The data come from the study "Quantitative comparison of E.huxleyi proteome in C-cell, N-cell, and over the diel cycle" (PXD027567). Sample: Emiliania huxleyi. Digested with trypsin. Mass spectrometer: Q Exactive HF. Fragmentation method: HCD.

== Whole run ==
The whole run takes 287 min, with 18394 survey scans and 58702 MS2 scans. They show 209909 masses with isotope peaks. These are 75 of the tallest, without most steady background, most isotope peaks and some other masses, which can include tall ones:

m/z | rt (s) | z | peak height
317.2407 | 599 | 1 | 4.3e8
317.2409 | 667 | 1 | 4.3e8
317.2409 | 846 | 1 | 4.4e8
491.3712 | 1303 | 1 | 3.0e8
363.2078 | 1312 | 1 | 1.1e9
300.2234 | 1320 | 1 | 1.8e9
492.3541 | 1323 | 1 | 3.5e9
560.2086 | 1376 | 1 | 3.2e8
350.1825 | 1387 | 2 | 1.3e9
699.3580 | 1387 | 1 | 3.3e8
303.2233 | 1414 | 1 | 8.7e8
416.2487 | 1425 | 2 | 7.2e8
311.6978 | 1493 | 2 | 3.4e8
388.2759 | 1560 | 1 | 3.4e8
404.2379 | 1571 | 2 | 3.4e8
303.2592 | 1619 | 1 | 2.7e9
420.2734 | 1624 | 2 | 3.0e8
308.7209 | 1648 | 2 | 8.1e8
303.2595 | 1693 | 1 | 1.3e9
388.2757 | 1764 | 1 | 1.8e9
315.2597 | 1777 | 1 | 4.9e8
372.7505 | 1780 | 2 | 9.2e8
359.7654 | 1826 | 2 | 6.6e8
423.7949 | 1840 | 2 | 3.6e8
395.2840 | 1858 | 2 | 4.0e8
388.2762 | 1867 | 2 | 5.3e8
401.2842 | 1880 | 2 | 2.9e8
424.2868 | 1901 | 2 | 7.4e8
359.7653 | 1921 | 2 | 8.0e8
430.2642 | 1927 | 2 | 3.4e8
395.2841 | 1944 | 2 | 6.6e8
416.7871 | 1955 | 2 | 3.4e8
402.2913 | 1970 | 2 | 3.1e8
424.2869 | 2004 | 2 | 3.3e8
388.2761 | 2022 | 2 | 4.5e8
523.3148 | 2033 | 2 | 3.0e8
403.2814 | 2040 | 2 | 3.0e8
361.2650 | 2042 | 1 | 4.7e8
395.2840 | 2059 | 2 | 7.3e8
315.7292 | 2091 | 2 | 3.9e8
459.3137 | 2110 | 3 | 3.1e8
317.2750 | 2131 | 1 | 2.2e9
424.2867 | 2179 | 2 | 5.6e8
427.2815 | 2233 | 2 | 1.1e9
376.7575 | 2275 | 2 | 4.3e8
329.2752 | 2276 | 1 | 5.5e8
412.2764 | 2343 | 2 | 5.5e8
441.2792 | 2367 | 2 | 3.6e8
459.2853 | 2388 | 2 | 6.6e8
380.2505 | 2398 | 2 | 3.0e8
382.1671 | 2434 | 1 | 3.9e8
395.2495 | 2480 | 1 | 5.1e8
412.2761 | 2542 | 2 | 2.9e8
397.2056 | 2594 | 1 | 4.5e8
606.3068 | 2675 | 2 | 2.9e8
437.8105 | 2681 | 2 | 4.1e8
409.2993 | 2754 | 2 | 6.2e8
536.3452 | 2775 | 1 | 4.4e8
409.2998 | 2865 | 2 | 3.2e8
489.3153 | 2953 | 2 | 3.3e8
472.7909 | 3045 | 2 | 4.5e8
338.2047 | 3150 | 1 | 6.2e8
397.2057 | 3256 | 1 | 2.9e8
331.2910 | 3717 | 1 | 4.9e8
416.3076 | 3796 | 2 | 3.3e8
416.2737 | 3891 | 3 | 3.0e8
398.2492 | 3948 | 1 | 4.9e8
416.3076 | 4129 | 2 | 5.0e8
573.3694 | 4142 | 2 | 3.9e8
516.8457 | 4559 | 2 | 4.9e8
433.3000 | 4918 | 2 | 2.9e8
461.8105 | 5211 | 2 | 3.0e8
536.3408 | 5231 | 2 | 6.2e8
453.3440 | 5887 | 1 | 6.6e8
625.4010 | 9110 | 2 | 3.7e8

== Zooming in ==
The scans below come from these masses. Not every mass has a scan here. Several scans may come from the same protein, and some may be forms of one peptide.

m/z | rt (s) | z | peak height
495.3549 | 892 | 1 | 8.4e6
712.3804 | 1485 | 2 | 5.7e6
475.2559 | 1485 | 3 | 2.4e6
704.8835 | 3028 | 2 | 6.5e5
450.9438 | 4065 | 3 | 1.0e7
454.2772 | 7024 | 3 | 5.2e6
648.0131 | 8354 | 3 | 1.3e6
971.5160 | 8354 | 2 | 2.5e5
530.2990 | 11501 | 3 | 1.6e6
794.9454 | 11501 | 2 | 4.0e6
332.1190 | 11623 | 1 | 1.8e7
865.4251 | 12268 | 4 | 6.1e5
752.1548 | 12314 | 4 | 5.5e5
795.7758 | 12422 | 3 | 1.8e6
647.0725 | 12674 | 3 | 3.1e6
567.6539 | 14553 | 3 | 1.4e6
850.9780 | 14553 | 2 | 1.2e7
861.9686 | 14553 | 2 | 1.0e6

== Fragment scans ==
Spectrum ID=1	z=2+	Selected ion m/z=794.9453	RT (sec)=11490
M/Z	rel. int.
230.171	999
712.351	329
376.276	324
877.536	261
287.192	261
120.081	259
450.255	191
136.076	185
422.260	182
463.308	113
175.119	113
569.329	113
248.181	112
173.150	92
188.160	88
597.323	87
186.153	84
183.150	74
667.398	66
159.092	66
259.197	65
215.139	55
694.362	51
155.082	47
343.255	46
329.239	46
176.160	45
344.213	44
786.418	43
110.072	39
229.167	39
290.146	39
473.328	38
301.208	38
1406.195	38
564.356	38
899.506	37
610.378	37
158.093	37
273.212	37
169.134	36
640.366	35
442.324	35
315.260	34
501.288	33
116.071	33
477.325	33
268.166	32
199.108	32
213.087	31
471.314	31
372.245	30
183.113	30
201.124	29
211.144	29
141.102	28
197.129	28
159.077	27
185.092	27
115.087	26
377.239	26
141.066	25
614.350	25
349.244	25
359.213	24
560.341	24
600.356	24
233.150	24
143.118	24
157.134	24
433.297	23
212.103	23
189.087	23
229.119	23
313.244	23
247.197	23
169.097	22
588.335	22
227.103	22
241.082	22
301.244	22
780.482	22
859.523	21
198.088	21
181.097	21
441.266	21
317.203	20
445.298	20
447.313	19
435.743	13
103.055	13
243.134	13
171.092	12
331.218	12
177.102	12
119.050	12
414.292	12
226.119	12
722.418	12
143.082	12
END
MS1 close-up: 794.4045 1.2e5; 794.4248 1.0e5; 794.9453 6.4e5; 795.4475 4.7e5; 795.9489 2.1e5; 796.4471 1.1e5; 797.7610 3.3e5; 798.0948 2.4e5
Assignments:
- 376.276: y(1)
- 463.308: y(2)
- 610.378: y(3)
- 667.398: y(4)
- 780.482: y(5)
- 877.536: y(6)
- 287.192: b(1)
- 450.255: b(2)
- 597.323: b(3)
- 712.351: b(4)
- 445.298: y(2)-H2O
- 859.523: y(6)-H2O
- 259.197: a(1)
- 422.260: a(2)
- 569.329: a(3)
- 183.150: int. PL-CO
- 185.092: int. DP-CO
- 211.144: int. PL
- 213.087: int. DP
- 268.166: int. PLG
- 120.081: F immonium
- 136.076: Y immonium
- 230.171: whole tag
Leading candidate: [TMT6plex]-GYFDPLGFSK[TMT6plex] (prob. 99%)

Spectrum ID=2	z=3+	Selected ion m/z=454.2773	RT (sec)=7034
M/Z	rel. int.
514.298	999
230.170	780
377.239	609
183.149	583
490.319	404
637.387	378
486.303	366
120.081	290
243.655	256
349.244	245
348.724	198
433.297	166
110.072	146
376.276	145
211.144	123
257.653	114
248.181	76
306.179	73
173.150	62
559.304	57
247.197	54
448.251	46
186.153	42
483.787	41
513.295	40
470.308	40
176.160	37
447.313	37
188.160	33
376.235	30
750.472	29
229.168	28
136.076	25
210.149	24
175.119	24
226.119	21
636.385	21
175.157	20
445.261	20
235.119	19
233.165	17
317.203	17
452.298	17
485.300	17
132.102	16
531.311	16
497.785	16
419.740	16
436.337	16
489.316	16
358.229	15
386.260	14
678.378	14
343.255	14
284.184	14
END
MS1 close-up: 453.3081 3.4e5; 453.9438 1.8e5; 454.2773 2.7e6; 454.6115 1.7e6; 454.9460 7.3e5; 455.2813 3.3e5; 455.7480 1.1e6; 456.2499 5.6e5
Assignments:
- 376.276: y(1)
- 433.297: y(2)
- 490.319: y(3)
- 637.387: y(4)
- 750.472: y(5)
- 377.239: b(1)
- 514.298: b(2)
- 257.653: b(2)^2+
- 306.179: b(3)^2+
- 349.244: a(1)
- 486.303: a(2)
- 183.149: int. PL-CO
- 211.144: int. PL
- 235.119: int. HP
- 110.072: H immonium
- 120.081: F immonium
- 230.170: whole tag
Leading candidate: [TMT6plex]-FHPLFGGK[TMT6plex] (prob. 99%)

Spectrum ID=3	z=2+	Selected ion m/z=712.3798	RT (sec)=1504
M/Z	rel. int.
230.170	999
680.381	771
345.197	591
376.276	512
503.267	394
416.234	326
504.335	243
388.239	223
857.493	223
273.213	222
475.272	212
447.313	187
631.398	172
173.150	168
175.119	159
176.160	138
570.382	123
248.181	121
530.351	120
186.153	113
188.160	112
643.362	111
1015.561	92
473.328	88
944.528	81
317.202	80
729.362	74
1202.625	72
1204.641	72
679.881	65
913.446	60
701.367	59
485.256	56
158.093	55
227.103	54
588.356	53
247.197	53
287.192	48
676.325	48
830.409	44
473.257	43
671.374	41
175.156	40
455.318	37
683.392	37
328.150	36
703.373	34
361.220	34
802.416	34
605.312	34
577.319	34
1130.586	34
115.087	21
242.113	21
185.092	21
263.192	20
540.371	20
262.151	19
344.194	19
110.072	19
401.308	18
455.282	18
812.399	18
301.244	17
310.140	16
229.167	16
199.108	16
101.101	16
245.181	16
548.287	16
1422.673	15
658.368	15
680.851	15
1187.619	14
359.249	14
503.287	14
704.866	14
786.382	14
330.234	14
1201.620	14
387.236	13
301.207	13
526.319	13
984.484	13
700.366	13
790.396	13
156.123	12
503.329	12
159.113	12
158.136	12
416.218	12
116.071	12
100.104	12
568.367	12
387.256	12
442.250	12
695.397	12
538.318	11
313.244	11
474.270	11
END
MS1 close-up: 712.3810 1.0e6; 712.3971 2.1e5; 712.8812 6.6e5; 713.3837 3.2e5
Assignments:
- 376.276: y(1)
- 447.313: y(2)
- 695.397: y(4)
- 345.197: b(1)
- 416.234: b(2)
- 503.267: b(3)
- 729.362: b(5)
- 830.409: b(6)
- 359.249: y(1)-NH3
- 530.351: y(3)-CH4SO
- 577.319: y(3)-NH3
- 631.398: y(4)-CH4SO
- 857.493: y(6)-CH4SO
- 944.528: y(7)-CH4SO
- 1015.561: y(8)-CH4SO
- 485.256: b(3)-H2O
- 812.399: b(6)-H2O
- 913.446: b(7)-CH4SO
- 984.484: b(8)-CH4SO
- 317.202: a(1)
- 388.239: a(2)
- 475.272: a(3)
- 701.367: a(5)
- 802.416: a(6)
- 680.381: precursor-CH4SO^2+
- 703.373: precursor-H2O^2+
- 310.140: int. PET-H2O
- 328.150: int. PET
- 230.170: whole tag
Leading candidate: [TMT6plex]-DASPETM[Oxidation]AK[TMT6plex] (prob. 99%)

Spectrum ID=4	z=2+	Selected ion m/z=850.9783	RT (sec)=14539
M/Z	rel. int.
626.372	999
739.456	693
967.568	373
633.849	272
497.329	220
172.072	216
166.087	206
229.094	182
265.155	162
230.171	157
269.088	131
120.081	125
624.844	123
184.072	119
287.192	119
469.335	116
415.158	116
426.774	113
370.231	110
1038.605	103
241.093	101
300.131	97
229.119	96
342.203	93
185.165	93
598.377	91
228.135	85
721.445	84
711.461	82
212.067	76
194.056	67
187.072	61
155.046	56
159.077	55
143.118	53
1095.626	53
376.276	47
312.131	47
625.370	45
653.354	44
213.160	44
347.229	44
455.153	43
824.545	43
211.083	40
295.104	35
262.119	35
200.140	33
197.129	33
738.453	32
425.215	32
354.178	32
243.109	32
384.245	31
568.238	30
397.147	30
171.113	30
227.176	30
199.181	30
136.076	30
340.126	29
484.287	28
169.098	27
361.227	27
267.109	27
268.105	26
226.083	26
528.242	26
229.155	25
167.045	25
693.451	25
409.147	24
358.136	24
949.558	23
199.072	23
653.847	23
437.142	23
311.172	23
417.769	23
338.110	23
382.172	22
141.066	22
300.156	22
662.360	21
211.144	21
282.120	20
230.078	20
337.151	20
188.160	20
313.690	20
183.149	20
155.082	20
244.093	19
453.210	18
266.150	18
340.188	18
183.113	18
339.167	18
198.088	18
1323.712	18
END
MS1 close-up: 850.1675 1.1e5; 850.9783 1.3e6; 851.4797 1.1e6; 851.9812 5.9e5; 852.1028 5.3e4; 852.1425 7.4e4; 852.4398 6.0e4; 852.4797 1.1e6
Assignments:
- 166.087: y(1)
- 265.155: y(2)
- 287.192: b(1)
- 384.245: b(2)
- 497.329: b(3)
- 626.372: b(4)
- 739.456: b(5)
- 967.568: b(7)
- 1038.605: b(8)
- 1095.626: b(9)
- 1323.712: b(12)
- 721.445: b(5)-H2O
- 949.558: b(7)-H2O
- 469.335: a(3)
- 598.377: a(4)
- 711.461: a(5)
- 143.118: int. GI-CO
- 159.077: int. DA-CO
- 171.113: int. GI
- 172.072: int. GN
- 183.149: int. PL-CO
- 185.165: int. IV-CO
- 187.072: int. DA
- 199.181: int. LL-CO
- 211.144: int. PL
- 213.160: int. IV
- 227.176: int. LL
- 228.135: int. GGI
- 229.094: int. GNG
- 229.119: int. LD
- 243.109: int. AGN
- 244.093: int. DAG
- 300.131: int. AGNG
- 300.156: int. LDA
- 340.188: int. PLE
- 342.203: int. LLD
- 358.136: int. DAGN
- 120.081: F immonium
- 230.171: whole tag
Leading candidate: [TMT6plex]-GPLELLDAGNGGIVF (prob. 99%)

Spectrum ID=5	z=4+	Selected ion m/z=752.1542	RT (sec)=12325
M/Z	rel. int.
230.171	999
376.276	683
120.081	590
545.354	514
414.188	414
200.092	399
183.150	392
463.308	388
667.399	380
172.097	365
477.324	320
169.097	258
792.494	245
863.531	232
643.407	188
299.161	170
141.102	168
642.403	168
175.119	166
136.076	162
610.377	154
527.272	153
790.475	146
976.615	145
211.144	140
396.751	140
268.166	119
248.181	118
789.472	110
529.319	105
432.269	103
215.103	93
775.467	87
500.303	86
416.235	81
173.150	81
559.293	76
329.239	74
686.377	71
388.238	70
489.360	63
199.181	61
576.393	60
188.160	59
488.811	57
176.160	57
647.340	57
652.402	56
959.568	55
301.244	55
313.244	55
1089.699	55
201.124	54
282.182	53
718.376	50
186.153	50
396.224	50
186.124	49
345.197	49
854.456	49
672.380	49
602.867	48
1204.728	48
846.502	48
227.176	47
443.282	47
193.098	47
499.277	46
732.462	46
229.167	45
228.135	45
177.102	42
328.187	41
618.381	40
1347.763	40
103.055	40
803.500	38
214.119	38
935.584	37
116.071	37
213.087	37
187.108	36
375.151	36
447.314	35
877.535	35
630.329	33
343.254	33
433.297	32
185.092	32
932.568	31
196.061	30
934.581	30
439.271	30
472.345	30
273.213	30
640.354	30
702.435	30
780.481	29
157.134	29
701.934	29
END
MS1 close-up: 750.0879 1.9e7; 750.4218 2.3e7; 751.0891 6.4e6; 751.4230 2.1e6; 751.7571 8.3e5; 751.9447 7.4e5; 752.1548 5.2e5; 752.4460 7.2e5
Assignments:
- 376.276: y(1)
- 463.308: y(2)
- 610.377: y(3)
- 667.399: y(4)
- 780.481: y(5)
- 877.535: y(6)
- 439.271: y(6)^2+
- 329.239: b(1)
- 443.282: b(2)
- 500.303: b(3)
- 647.340: b(4)
- 718.376: b(9)^2+
- 854.456: b(7)-CH4SO
- 301.244: a(1)
- 268.166: int. PLG
- 120.081: F immonium
- 136.076: Y immonium
- 230.171: whole tag
Leading candidate: [TMT6plex]-VNGM[Oxidation]VGDC[Carbamidomethyl]K[TMT6plex]PLGYFDPLGFSK[TMT6plex] with an M+1 precursor (prob. 99%)

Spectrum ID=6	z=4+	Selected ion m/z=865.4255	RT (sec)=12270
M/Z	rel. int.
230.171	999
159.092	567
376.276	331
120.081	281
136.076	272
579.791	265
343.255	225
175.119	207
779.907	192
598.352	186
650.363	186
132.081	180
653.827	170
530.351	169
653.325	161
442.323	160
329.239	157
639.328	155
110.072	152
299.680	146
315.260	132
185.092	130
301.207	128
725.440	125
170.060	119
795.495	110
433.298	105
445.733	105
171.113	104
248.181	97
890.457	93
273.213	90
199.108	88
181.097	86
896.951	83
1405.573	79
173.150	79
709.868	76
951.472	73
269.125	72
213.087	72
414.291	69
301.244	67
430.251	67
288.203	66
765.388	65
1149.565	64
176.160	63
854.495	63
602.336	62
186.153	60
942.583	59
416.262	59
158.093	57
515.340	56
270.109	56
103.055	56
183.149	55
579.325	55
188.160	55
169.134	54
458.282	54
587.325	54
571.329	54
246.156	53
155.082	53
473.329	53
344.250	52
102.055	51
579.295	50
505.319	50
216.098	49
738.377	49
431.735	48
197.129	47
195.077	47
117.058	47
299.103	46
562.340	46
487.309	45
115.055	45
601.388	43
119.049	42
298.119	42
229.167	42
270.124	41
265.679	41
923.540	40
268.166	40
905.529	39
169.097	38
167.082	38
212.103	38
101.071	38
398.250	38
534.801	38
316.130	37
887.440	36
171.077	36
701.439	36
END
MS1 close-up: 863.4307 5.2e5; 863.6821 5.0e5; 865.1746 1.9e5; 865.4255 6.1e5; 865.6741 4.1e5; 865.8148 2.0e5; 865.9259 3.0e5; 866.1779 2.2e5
Assignments:
- 175.119: y(1)
- 288.203: y(2)
- 416.262: y(3)
- 579.325: y(4)
- 650.363: y(5)
- 765.388: y(6)
- 951.472: y(7)
- 1149.565: y(9)
- 598.352: b(3)
- 299.680: b(3)^2+
- 890.457: b(5)
- 445.733: b(5)^2+
- 579.791: b(8)^2+
- 653.325: b(9)^2+
- 709.868: b(10)^2+
- 738.377: b(11)^2+
- 158.093: y(1)-NH3
- 398.250: y(3)-H2O
- 887.440: b(14)-H2O^2+
- 269.125: int. PGN
- 101.071: Q immonium
- 102.055: E immonium
- 120.081: F immonium
- 136.076: Y immonium
- 159.092: W immonium
- 230.171: whole tag
- 653.827: b(9)^2+ isotope
Leading candidate: [TMT6plex]-RPDYEPGNFLGTSQWETTPTWDAYQLR with an M+1 precursor (prob. 99%)

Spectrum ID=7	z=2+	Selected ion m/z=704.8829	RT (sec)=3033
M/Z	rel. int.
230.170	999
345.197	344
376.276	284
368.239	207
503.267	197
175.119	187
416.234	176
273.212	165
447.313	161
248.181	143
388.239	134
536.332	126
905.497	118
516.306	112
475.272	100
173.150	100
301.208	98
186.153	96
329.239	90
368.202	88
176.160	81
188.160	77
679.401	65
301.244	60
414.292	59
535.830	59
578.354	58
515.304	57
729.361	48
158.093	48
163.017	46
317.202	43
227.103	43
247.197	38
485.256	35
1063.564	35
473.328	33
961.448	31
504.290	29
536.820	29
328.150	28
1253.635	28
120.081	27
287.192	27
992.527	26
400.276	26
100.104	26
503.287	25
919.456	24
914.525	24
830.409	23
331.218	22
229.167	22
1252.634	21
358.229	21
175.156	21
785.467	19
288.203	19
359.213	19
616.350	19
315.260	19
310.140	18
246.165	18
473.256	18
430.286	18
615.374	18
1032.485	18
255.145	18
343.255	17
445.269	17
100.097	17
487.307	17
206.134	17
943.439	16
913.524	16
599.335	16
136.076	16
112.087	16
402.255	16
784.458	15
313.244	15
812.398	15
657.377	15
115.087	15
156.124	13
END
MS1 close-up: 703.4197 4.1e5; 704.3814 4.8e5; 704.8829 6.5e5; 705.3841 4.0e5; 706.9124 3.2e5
Assignments:
- 376.276: y(1)
- 447.313: y(2)
- 578.354: y(3)
- 679.401: y(4)
- 905.497: y(6)
- 992.527: y(7)
- 1063.564: y(8)
- 345.197: b(1)
- 416.234: b(2)
- 503.267: b(3)
- 729.361: b(5)
- 830.409: b(6)
- 961.448: b(7)
- 1032.485: b(8)
- 430.286: y(2)-NH3
- 485.256: b(3)-H2O
- 812.398: b(6)-H2O
- 943.439: b(7)-H2O
- 317.202: a(1)
- 388.239: a(2)
- 475.272: a(3)
- 310.140: int. PET-H2O
- 328.150: int. PET
- 230.170: whole tag
Leading candidate: [TMT6plex]-DASPETMAK[TMT6plex] with an M+1 precursor (prob. 99%)

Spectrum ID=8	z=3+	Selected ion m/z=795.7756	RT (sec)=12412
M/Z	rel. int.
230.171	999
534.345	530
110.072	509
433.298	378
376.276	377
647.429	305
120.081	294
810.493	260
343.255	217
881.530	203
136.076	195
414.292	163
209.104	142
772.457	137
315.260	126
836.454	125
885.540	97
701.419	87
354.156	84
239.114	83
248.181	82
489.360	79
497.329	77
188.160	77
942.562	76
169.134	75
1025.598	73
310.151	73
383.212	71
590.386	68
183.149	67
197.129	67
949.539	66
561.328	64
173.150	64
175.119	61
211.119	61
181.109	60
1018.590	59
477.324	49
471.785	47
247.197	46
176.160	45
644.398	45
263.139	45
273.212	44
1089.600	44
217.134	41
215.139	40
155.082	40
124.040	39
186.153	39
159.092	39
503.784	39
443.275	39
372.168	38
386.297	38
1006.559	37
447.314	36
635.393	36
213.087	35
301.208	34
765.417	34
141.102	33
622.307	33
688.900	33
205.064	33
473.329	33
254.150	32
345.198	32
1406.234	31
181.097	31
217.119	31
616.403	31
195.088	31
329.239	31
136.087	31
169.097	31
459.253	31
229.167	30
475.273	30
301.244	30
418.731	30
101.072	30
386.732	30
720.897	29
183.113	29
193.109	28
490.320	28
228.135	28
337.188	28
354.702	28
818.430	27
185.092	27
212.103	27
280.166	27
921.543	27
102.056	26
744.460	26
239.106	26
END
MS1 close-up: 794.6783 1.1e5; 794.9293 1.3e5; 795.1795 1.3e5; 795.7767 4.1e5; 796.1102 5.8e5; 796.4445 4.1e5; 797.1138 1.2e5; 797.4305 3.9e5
Assignments:
- 376.276: y(1)
- 433.298: y(2)
- 534.345: y(3)
- 647.429: y(4)
- 810.493: y(5)
- 881.530: y(6)
- 1018.590: y(7)
- 343.255: b(1)
- 414.292: b(2)
- 561.328: b(3)
- 765.417: b(5)
- 836.454: b(6)
- 949.539: b(7)
- 1006.559: b(8)
- 497.329: b(3)-CH4SO
- 644.398: b(4)-CH4SO
- 701.419: b(5)-CH4SO
- 772.457: b(6)-CH4SO
- 885.540: b(7)-CH4SO
- 942.562: b(8)-CH4SO
- 1089.600: b(9)-CH4SO
- 315.260: a(1)
- 386.297: a(2)
- 921.543: a(7)
- 181.109: int. HA-CO
- 197.129: int. LT-H2O
- 205.064: int. GM[Oxidation]
- 209.104: int. HA
- 211.119: int. TH-CO
- 215.139: int. LT
- 239.114: int. TH
- 310.151: int. THA
- 372.168: int. HAY
- 110.072: H immonium
- 120.081: F immonium
- 136.076: Y immonium
- 230.171: whole tag
Leading candidate: [TMT6plex]-LAM[Oxidation]FGAIGM[Oxidation]LTHAYITGK[TMT6plex] (prob. 99%)

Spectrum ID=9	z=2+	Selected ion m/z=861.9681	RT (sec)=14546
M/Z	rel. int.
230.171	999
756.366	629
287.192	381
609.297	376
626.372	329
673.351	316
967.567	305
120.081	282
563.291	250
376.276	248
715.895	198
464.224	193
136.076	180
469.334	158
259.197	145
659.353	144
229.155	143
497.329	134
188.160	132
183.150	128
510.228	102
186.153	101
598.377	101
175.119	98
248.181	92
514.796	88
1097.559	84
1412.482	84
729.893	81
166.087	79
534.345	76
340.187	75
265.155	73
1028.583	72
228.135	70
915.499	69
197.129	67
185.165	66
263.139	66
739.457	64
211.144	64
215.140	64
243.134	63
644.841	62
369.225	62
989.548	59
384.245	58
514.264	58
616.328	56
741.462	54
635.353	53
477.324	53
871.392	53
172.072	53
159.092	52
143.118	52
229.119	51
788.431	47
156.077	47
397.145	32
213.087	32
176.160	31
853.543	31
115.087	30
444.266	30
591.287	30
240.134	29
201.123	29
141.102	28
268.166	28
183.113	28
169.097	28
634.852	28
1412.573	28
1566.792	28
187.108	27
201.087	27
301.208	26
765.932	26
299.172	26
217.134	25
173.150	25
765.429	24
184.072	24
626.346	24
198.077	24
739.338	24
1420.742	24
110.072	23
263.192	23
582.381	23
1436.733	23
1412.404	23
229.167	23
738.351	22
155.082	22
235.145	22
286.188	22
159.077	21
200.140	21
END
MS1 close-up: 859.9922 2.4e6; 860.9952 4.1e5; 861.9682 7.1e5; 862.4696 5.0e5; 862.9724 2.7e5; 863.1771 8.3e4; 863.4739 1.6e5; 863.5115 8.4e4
Assignments: none made
Leading candidate: no confident match

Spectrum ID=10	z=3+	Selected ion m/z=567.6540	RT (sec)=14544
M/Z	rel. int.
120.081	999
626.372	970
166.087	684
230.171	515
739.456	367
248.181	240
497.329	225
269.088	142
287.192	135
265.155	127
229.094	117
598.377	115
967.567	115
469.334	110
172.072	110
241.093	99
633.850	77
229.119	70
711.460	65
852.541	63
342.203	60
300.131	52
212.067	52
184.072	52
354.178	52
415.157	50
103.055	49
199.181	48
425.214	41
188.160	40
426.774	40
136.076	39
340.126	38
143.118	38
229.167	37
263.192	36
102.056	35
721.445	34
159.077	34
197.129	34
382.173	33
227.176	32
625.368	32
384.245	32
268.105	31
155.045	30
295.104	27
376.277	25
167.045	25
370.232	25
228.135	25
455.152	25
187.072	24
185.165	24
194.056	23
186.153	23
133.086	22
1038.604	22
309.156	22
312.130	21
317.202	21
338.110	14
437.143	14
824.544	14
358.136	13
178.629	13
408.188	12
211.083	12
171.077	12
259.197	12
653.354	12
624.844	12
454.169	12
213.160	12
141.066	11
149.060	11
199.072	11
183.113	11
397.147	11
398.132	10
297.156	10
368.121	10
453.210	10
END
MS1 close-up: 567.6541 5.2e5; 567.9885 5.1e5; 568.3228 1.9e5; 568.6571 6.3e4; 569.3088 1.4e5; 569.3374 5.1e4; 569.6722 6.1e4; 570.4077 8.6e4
The same neutral mass as scan 4, in a different charge state and at about the same time. The peaks in common include scan 4's b(2), b(3), b(4), b(5), b(7), b(8), y(1) and y(2).
Assignments:
- 166.087: y(1)
- 265.155: y(2)
- 287.192: b(1)
- 384.245: b(2)
- 497.329: b(3)
- 626.372: b(4)
- 739.456: b(5)
- 852.541: b(6)
- 967.567: b(7)
- 1038.604: b(8)
- 721.445: b(5)-H2O
- 259.197: a(1)
- 469.334: a(3)
- 598.377: a(4)
- 711.460: a(5)
- 824.544: a(6)
- 159.077: int. DA-CO
- 172.072: int. GN
- 185.165: int. IV-CO
- 187.072: int. DA
- 199.181: int. LL-CO
- 213.160: int. IV
- 227.176: int. LL
- 228.135: int. GGI
- 229.094: int. GNG
- 229.119: int. LD
- 300.131: int. AGNG
- 342.203: int. LLD
- 358.136: int. DAGN
- 102.056: E immonium
- 120.081: F immonium
- 230.171: whole tag
Leading candidate: [TMT6plex]-GPLELLDAGNGGIVF (prob. 99%)

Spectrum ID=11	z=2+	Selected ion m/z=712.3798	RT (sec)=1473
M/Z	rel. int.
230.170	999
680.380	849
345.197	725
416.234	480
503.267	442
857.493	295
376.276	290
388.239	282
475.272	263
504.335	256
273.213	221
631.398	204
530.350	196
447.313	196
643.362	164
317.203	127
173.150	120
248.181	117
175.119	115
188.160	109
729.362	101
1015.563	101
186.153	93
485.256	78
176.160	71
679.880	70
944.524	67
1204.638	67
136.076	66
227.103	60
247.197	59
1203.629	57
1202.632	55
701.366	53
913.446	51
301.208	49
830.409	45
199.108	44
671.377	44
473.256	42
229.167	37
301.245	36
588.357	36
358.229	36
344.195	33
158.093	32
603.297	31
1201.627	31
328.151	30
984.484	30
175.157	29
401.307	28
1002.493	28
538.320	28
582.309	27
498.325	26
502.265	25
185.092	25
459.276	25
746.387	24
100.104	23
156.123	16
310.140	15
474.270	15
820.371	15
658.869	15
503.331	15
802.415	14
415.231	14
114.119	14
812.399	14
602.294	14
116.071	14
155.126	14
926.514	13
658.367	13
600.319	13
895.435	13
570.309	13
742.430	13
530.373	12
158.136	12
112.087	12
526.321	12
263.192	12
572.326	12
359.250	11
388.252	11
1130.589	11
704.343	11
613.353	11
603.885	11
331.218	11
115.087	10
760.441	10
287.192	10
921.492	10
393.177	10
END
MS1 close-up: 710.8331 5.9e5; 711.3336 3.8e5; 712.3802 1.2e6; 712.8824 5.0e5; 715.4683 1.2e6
The same precursor as scan 3. The peaks in common include scan 3's b(1), b(2), b(3), b(5), b(6), y(1) and y(2).
Assignments:
- 376.276: y(1)
- 447.313: y(2)
- 921.492: y(6)
- 345.197: b(1)
- 416.234: b(2)
- 503.267: b(3)
- 600.319: b(4)
- 729.362: b(5)
- 830.409: b(6)
- 359.250: y(1)-NH3
- 530.350: y(3)-CH4SO
- 631.398: y(4)-CH4SO
- 760.441: y(5)-CH4SO
- 857.493: y(6)-CH4SO
- 944.524: y(7)-CH4SO
- 1015.563: y(8)-CH4SO
- 485.256: b(3)-H2O
- 582.309: b(4)-H2O
- 812.399: b(6)-H2O
- 913.446: b(7)-CH4SO
- 984.484: b(8)-CH4SO
- 317.203: a(1)
- 388.239: a(2)
- 475.272: a(3)
- 572.326: a(4)
- 701.366: a(5)
- 802.415: a(6)
- 680.380: precursor-CH4SO^2+
- 310.140: int. PET-H2O
- 328.151: int. PET
- 230.170: whole tag
Leading candidate: [TMT6plex]-DASPETM[Oxidation]AK[TMT6plex] (prob. 99%)

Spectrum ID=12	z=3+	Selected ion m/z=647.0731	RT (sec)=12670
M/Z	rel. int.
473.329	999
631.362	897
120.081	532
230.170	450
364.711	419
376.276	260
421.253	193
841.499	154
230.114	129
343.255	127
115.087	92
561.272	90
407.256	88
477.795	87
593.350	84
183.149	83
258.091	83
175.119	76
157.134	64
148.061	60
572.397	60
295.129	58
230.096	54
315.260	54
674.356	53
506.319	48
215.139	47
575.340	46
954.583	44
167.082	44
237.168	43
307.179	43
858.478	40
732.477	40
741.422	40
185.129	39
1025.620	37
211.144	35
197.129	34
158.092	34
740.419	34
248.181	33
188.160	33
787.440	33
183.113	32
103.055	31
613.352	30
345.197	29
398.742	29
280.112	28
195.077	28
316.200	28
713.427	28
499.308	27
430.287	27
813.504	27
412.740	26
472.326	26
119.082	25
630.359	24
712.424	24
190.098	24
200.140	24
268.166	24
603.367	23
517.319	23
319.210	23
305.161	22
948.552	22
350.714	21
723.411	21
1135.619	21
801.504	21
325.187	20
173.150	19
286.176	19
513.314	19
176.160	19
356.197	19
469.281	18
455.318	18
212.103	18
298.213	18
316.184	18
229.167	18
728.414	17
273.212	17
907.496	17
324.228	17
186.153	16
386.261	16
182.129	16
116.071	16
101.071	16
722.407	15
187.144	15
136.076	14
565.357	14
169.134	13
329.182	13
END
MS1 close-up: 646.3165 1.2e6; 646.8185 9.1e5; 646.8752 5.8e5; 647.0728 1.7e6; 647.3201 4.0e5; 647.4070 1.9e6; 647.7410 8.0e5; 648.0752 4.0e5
Assignments:
- 376.276: y(1)
- 473.329: y(2)
- 237.168: y(2)^2+
- 572.397: y(3)
- 801.504: y(5)
- 343.255: b(1)
- 430.287: b(2)
- 517.319: b(3)
- 631.362: b(4)
- 728.414: b(5)
- 841.499: b(6)
- 954.583: b(7)
- 1025.620: b(8)
- 455.318: y(2)-H2O
- 499.308: b(3)-H2O
- 613.352: b(4)-H2O
- 315.260: a(1)
- 603.367: a(4)
- 813.504: a(6)
- 268.166: int. AIT-H2O
- 286.176: int. AIT
- 298.213: int. LLA
- 324.228: int. PLL
- 325.187: int. NPL
- 329.182: int. TQV
- 101.071: Q immonium
- 230.170: whole tag
Leading candidate: [TMT6plex]-LSSNPLLAITQVPK[TMT6plex] (prob. 99%)

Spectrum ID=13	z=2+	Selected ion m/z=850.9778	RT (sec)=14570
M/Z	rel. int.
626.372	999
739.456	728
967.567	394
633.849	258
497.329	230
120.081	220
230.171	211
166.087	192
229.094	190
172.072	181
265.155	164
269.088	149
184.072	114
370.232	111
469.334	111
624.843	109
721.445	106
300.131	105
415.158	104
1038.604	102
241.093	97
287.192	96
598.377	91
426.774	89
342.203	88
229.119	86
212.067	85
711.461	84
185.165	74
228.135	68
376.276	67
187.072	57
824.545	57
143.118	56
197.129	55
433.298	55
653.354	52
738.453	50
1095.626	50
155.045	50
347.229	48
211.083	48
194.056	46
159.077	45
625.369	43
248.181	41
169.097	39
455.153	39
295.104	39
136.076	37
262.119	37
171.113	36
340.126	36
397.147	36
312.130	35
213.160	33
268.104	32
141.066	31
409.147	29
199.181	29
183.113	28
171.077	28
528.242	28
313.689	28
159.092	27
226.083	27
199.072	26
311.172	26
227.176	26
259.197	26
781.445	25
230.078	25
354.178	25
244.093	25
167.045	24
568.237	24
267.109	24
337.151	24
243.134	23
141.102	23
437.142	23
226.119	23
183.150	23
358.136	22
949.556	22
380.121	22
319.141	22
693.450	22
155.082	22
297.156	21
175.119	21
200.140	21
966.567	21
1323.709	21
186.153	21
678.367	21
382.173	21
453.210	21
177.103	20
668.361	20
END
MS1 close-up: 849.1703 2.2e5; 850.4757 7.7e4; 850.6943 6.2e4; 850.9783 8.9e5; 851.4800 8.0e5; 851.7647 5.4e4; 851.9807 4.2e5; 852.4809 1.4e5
Same neutral mass as scan 10, at another charge and at about the same time. Shared peaks include that scan's b(1), b(3), b(4), b(5), b(7), b(8), y(1) and y(2).
Assignments:
- 166.087: y(1)
- 265.155: y(2)
- 287.192: b(1)
- 497.329: b(3)
- 626.372: b(4)
- 739.456: b(5)
- 967.567: b(7)
- 1038.604: b(8)
- 1095.626: b(9)
- 1323.709: b(12)
- 721.445: b(5)-H2O
- 949.556: b(7)-H2O
- 259.197: a(1)
- 469.334: a(3)
- 598.377: a(4)
- 711.461: a(5)
- 143.118: int. GI-CO
- 159.077: int. DA-CO
- 171.113: int. GI
- 172.072: int. GN
- 185.165: int. IV-CO
- 187.072: int. DA
- 199.181: int. LL-CO
- 213.160: int. IV
- 227.176: int. LL
- 228.135: int. GGI
- 229.094: int. GNG
- 229.119: int. LD
- 243.134: int. LE
- 244.093: int. DAG
- 300.131: int. AGNG
- 342.203: int. LLD
- 358.136: int. DAGN
- 120.081: F immonium
- 230.171: whole tag
Leading candidate: [TMT6plex]-GPLELLDAGNGGIVF (prob. 99%)

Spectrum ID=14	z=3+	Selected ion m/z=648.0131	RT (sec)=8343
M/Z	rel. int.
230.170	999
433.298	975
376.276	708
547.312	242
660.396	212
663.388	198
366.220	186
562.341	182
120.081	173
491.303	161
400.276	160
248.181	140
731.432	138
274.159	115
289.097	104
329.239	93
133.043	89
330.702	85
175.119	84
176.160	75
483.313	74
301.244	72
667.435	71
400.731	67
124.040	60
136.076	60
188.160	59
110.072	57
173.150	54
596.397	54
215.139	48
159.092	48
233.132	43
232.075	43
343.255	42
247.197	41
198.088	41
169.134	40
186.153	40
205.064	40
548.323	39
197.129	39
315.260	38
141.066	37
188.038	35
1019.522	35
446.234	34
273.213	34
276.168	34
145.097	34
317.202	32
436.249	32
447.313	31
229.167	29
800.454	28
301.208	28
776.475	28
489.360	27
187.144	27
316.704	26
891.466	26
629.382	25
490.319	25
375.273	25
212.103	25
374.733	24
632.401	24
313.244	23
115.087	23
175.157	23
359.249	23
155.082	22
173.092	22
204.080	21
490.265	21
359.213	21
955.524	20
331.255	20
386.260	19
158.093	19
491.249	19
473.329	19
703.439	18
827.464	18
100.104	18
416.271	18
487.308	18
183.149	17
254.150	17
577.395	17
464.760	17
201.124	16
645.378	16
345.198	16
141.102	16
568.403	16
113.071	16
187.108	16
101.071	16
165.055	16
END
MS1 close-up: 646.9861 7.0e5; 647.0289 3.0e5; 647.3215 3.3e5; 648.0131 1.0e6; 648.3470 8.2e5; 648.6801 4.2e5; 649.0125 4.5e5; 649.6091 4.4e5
Assignments:
- 376.276: y(1)
- 491.303: y(2)
- 562.341: y(3)
- 663.388: y(4)
- 776.475: y(5)
- 329.239: b(1)
- 400.276: b(2)
- 547.312: b(3)
- 660.396: b(4)
- 731.432: b(5)
- 891.466: b(6)
- 1019.522: b(8)
- 359.249: y(1)-NH3
- 645.378: y(4)-H2O
- 483.313: b(3)-CH4SO
- 596.397: b(4)-CH4SO
- 667.435: b(5)-CH4SO
- 827.464: b(6)-CH4SO
- 955.524: b(8)-CH4SO
- 301.244: a(1)
- 632.401: a(4)
- 703.439: a(5)
- 289.097: int. C[Carbamidomethyl]AG
- 133.043: C(cam) immonium
- 230.170: whole tag
Leading candidate: [TMT6plex]-VAM[Oxidation]LAC[Carbamidomethyl]AGM[Oxidation]ITADK[TMT6plex] (prob. 99%)

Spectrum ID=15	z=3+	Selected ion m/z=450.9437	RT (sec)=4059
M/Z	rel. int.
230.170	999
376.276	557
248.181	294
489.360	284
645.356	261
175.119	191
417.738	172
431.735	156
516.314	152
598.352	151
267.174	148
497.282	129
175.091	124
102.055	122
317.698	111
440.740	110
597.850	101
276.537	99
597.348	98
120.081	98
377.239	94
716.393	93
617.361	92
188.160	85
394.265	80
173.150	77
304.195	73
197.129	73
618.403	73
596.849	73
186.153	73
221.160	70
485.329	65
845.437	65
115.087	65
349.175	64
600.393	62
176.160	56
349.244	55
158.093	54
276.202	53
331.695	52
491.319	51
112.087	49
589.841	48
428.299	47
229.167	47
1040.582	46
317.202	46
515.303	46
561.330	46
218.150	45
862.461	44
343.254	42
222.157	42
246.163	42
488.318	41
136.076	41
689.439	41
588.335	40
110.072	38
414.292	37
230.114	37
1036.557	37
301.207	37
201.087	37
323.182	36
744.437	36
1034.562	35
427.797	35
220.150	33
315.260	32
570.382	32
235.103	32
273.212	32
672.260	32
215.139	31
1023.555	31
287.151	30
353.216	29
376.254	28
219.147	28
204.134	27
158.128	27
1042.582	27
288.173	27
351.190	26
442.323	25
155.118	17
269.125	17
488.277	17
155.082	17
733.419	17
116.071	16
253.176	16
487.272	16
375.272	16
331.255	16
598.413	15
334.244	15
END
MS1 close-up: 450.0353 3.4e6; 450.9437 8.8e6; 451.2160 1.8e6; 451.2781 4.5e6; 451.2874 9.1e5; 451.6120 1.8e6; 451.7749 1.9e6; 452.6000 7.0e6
Assignments:
- 376.276: y(1)
- 489.360: y(2)
- 618.403: y(3)
- 689.439: y(4)
- 377.239: b(1)
- 267.174: b(2)^2+
- 331.695: b(3)^2+
- 733.419: b(4)
- 862.461: b(5)
- 431.735: b(5)^2+
- 488.277: b(6)^2+
- 600.393: y(3)-H2O
- 516.314: b(2)-NH3
- 645.356: b(3)-NH3
- 323.182: b(3)-NH3^2+
- 716.393: b(4)-NH3
- 845.437: b(5)-NH3
- 349.244: a(1)
- 102.055: E immonium
- 112.087: R-NH3 immonium
- 120.081: F immonium
- 230.170: whole tag
Leading candidate: [TMT6plex]-FREAELK[TMT6plex] (prob. 85%); else [TMT6plex]-FREAEIK[TMT6plex] (prob. 15%)

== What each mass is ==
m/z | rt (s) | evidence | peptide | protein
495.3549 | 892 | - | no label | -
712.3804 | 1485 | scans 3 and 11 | [TMT6plex]-DASPETM[Oxidation]AK[TMT6plex] | Light harvesting protein (A0A7S3THI0)
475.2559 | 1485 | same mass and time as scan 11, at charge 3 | [TMT6plex]-DASPETM[Oxidation]AK[TMT6plex] | Light harvesting protein (A0A7S3THI0)
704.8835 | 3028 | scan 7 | [TMT6plex]-DASPETMAK[TMT6plex] with an M+1 precursor | Light harvesting protein (A0A7S3THI0)
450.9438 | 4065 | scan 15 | [TMT6plex]-FREAELK[TMT6plex] | Light harvesting protein (A0A7S3THI0)
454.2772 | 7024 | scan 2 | [TMT6plex]-FHPLFGGK[TMT6plex] | Light harvesting protein (A0A7S3THI0)
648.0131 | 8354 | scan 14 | [TMT6plex]-VAM[Oxidation]LAC[Carbamidomethyl]AGM[Oxidation]ITADK[TMT6plex] | Light harvesting protein (A0A7S3THI0)
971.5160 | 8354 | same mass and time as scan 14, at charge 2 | [TMT6plex]-VAM[Oxidation]LAC[Carbamidomethyl]AGM[Oxidation]ITADK[TMT6plex] | Light harvesting protein (A0A7S3THI0)
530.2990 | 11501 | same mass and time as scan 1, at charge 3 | [TMT6plex]-GYFDPLGFSK[TMT6plex] | Light harvesting protein (A0A7S3THI0)
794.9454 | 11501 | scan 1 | [TMT6plex]-GYFDPLGFSK[TMT6plex] | Light harvesting protein (A0A7S3THI0)
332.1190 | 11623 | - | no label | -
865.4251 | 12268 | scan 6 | [TMT6plex]-RPDYEPGNFLGTSQWETTPTWDAYQLR with an M+1 precursor | Light harvesting protein (A0A7S3THI0)
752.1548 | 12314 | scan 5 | [TMT6plex]-VNGM[Oxidation]VGDC[Carbamidomethyl]K[TMT6plex]PLGYFDPLGFSK[TMT6plex] with an M+1 precursor | Light harvesting protein (A0A7S3THI0)
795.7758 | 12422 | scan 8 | [TMT6plex]-LAM[Oxidation]FGAIGM[Oxidation]LTHAYITGK[TMT6plex] | Light harvesting protein (A0A7S3THI0)
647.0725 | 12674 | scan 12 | [TMT6plex]-LSSNPLLAITQVPK[TMT6plex] | Light harvesting protein (A0A7S3THI0)
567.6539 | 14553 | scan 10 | [TMT6plex]-GPLELLDAGNGGIVF | Light harvesting protein (A0A7S3THI0)
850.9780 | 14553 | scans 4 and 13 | [TMT6plex]-GPLELLDAGNGGIVF | Light harvesting protein (A0A7S3THI0)
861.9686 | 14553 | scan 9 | no label | -

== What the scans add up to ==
- Scans 1, 2, 3, 4, 5, 6, 7, 8, 10, 11, 12, 13, 14 and 15: 10 peptides of Light harvesting protein (EHUX00137_LOCUS37737, A0A7S3THI0). These scans cover residues 71-100, 135-141, 145-180, 203-229 and 236-268 of its 268 residues.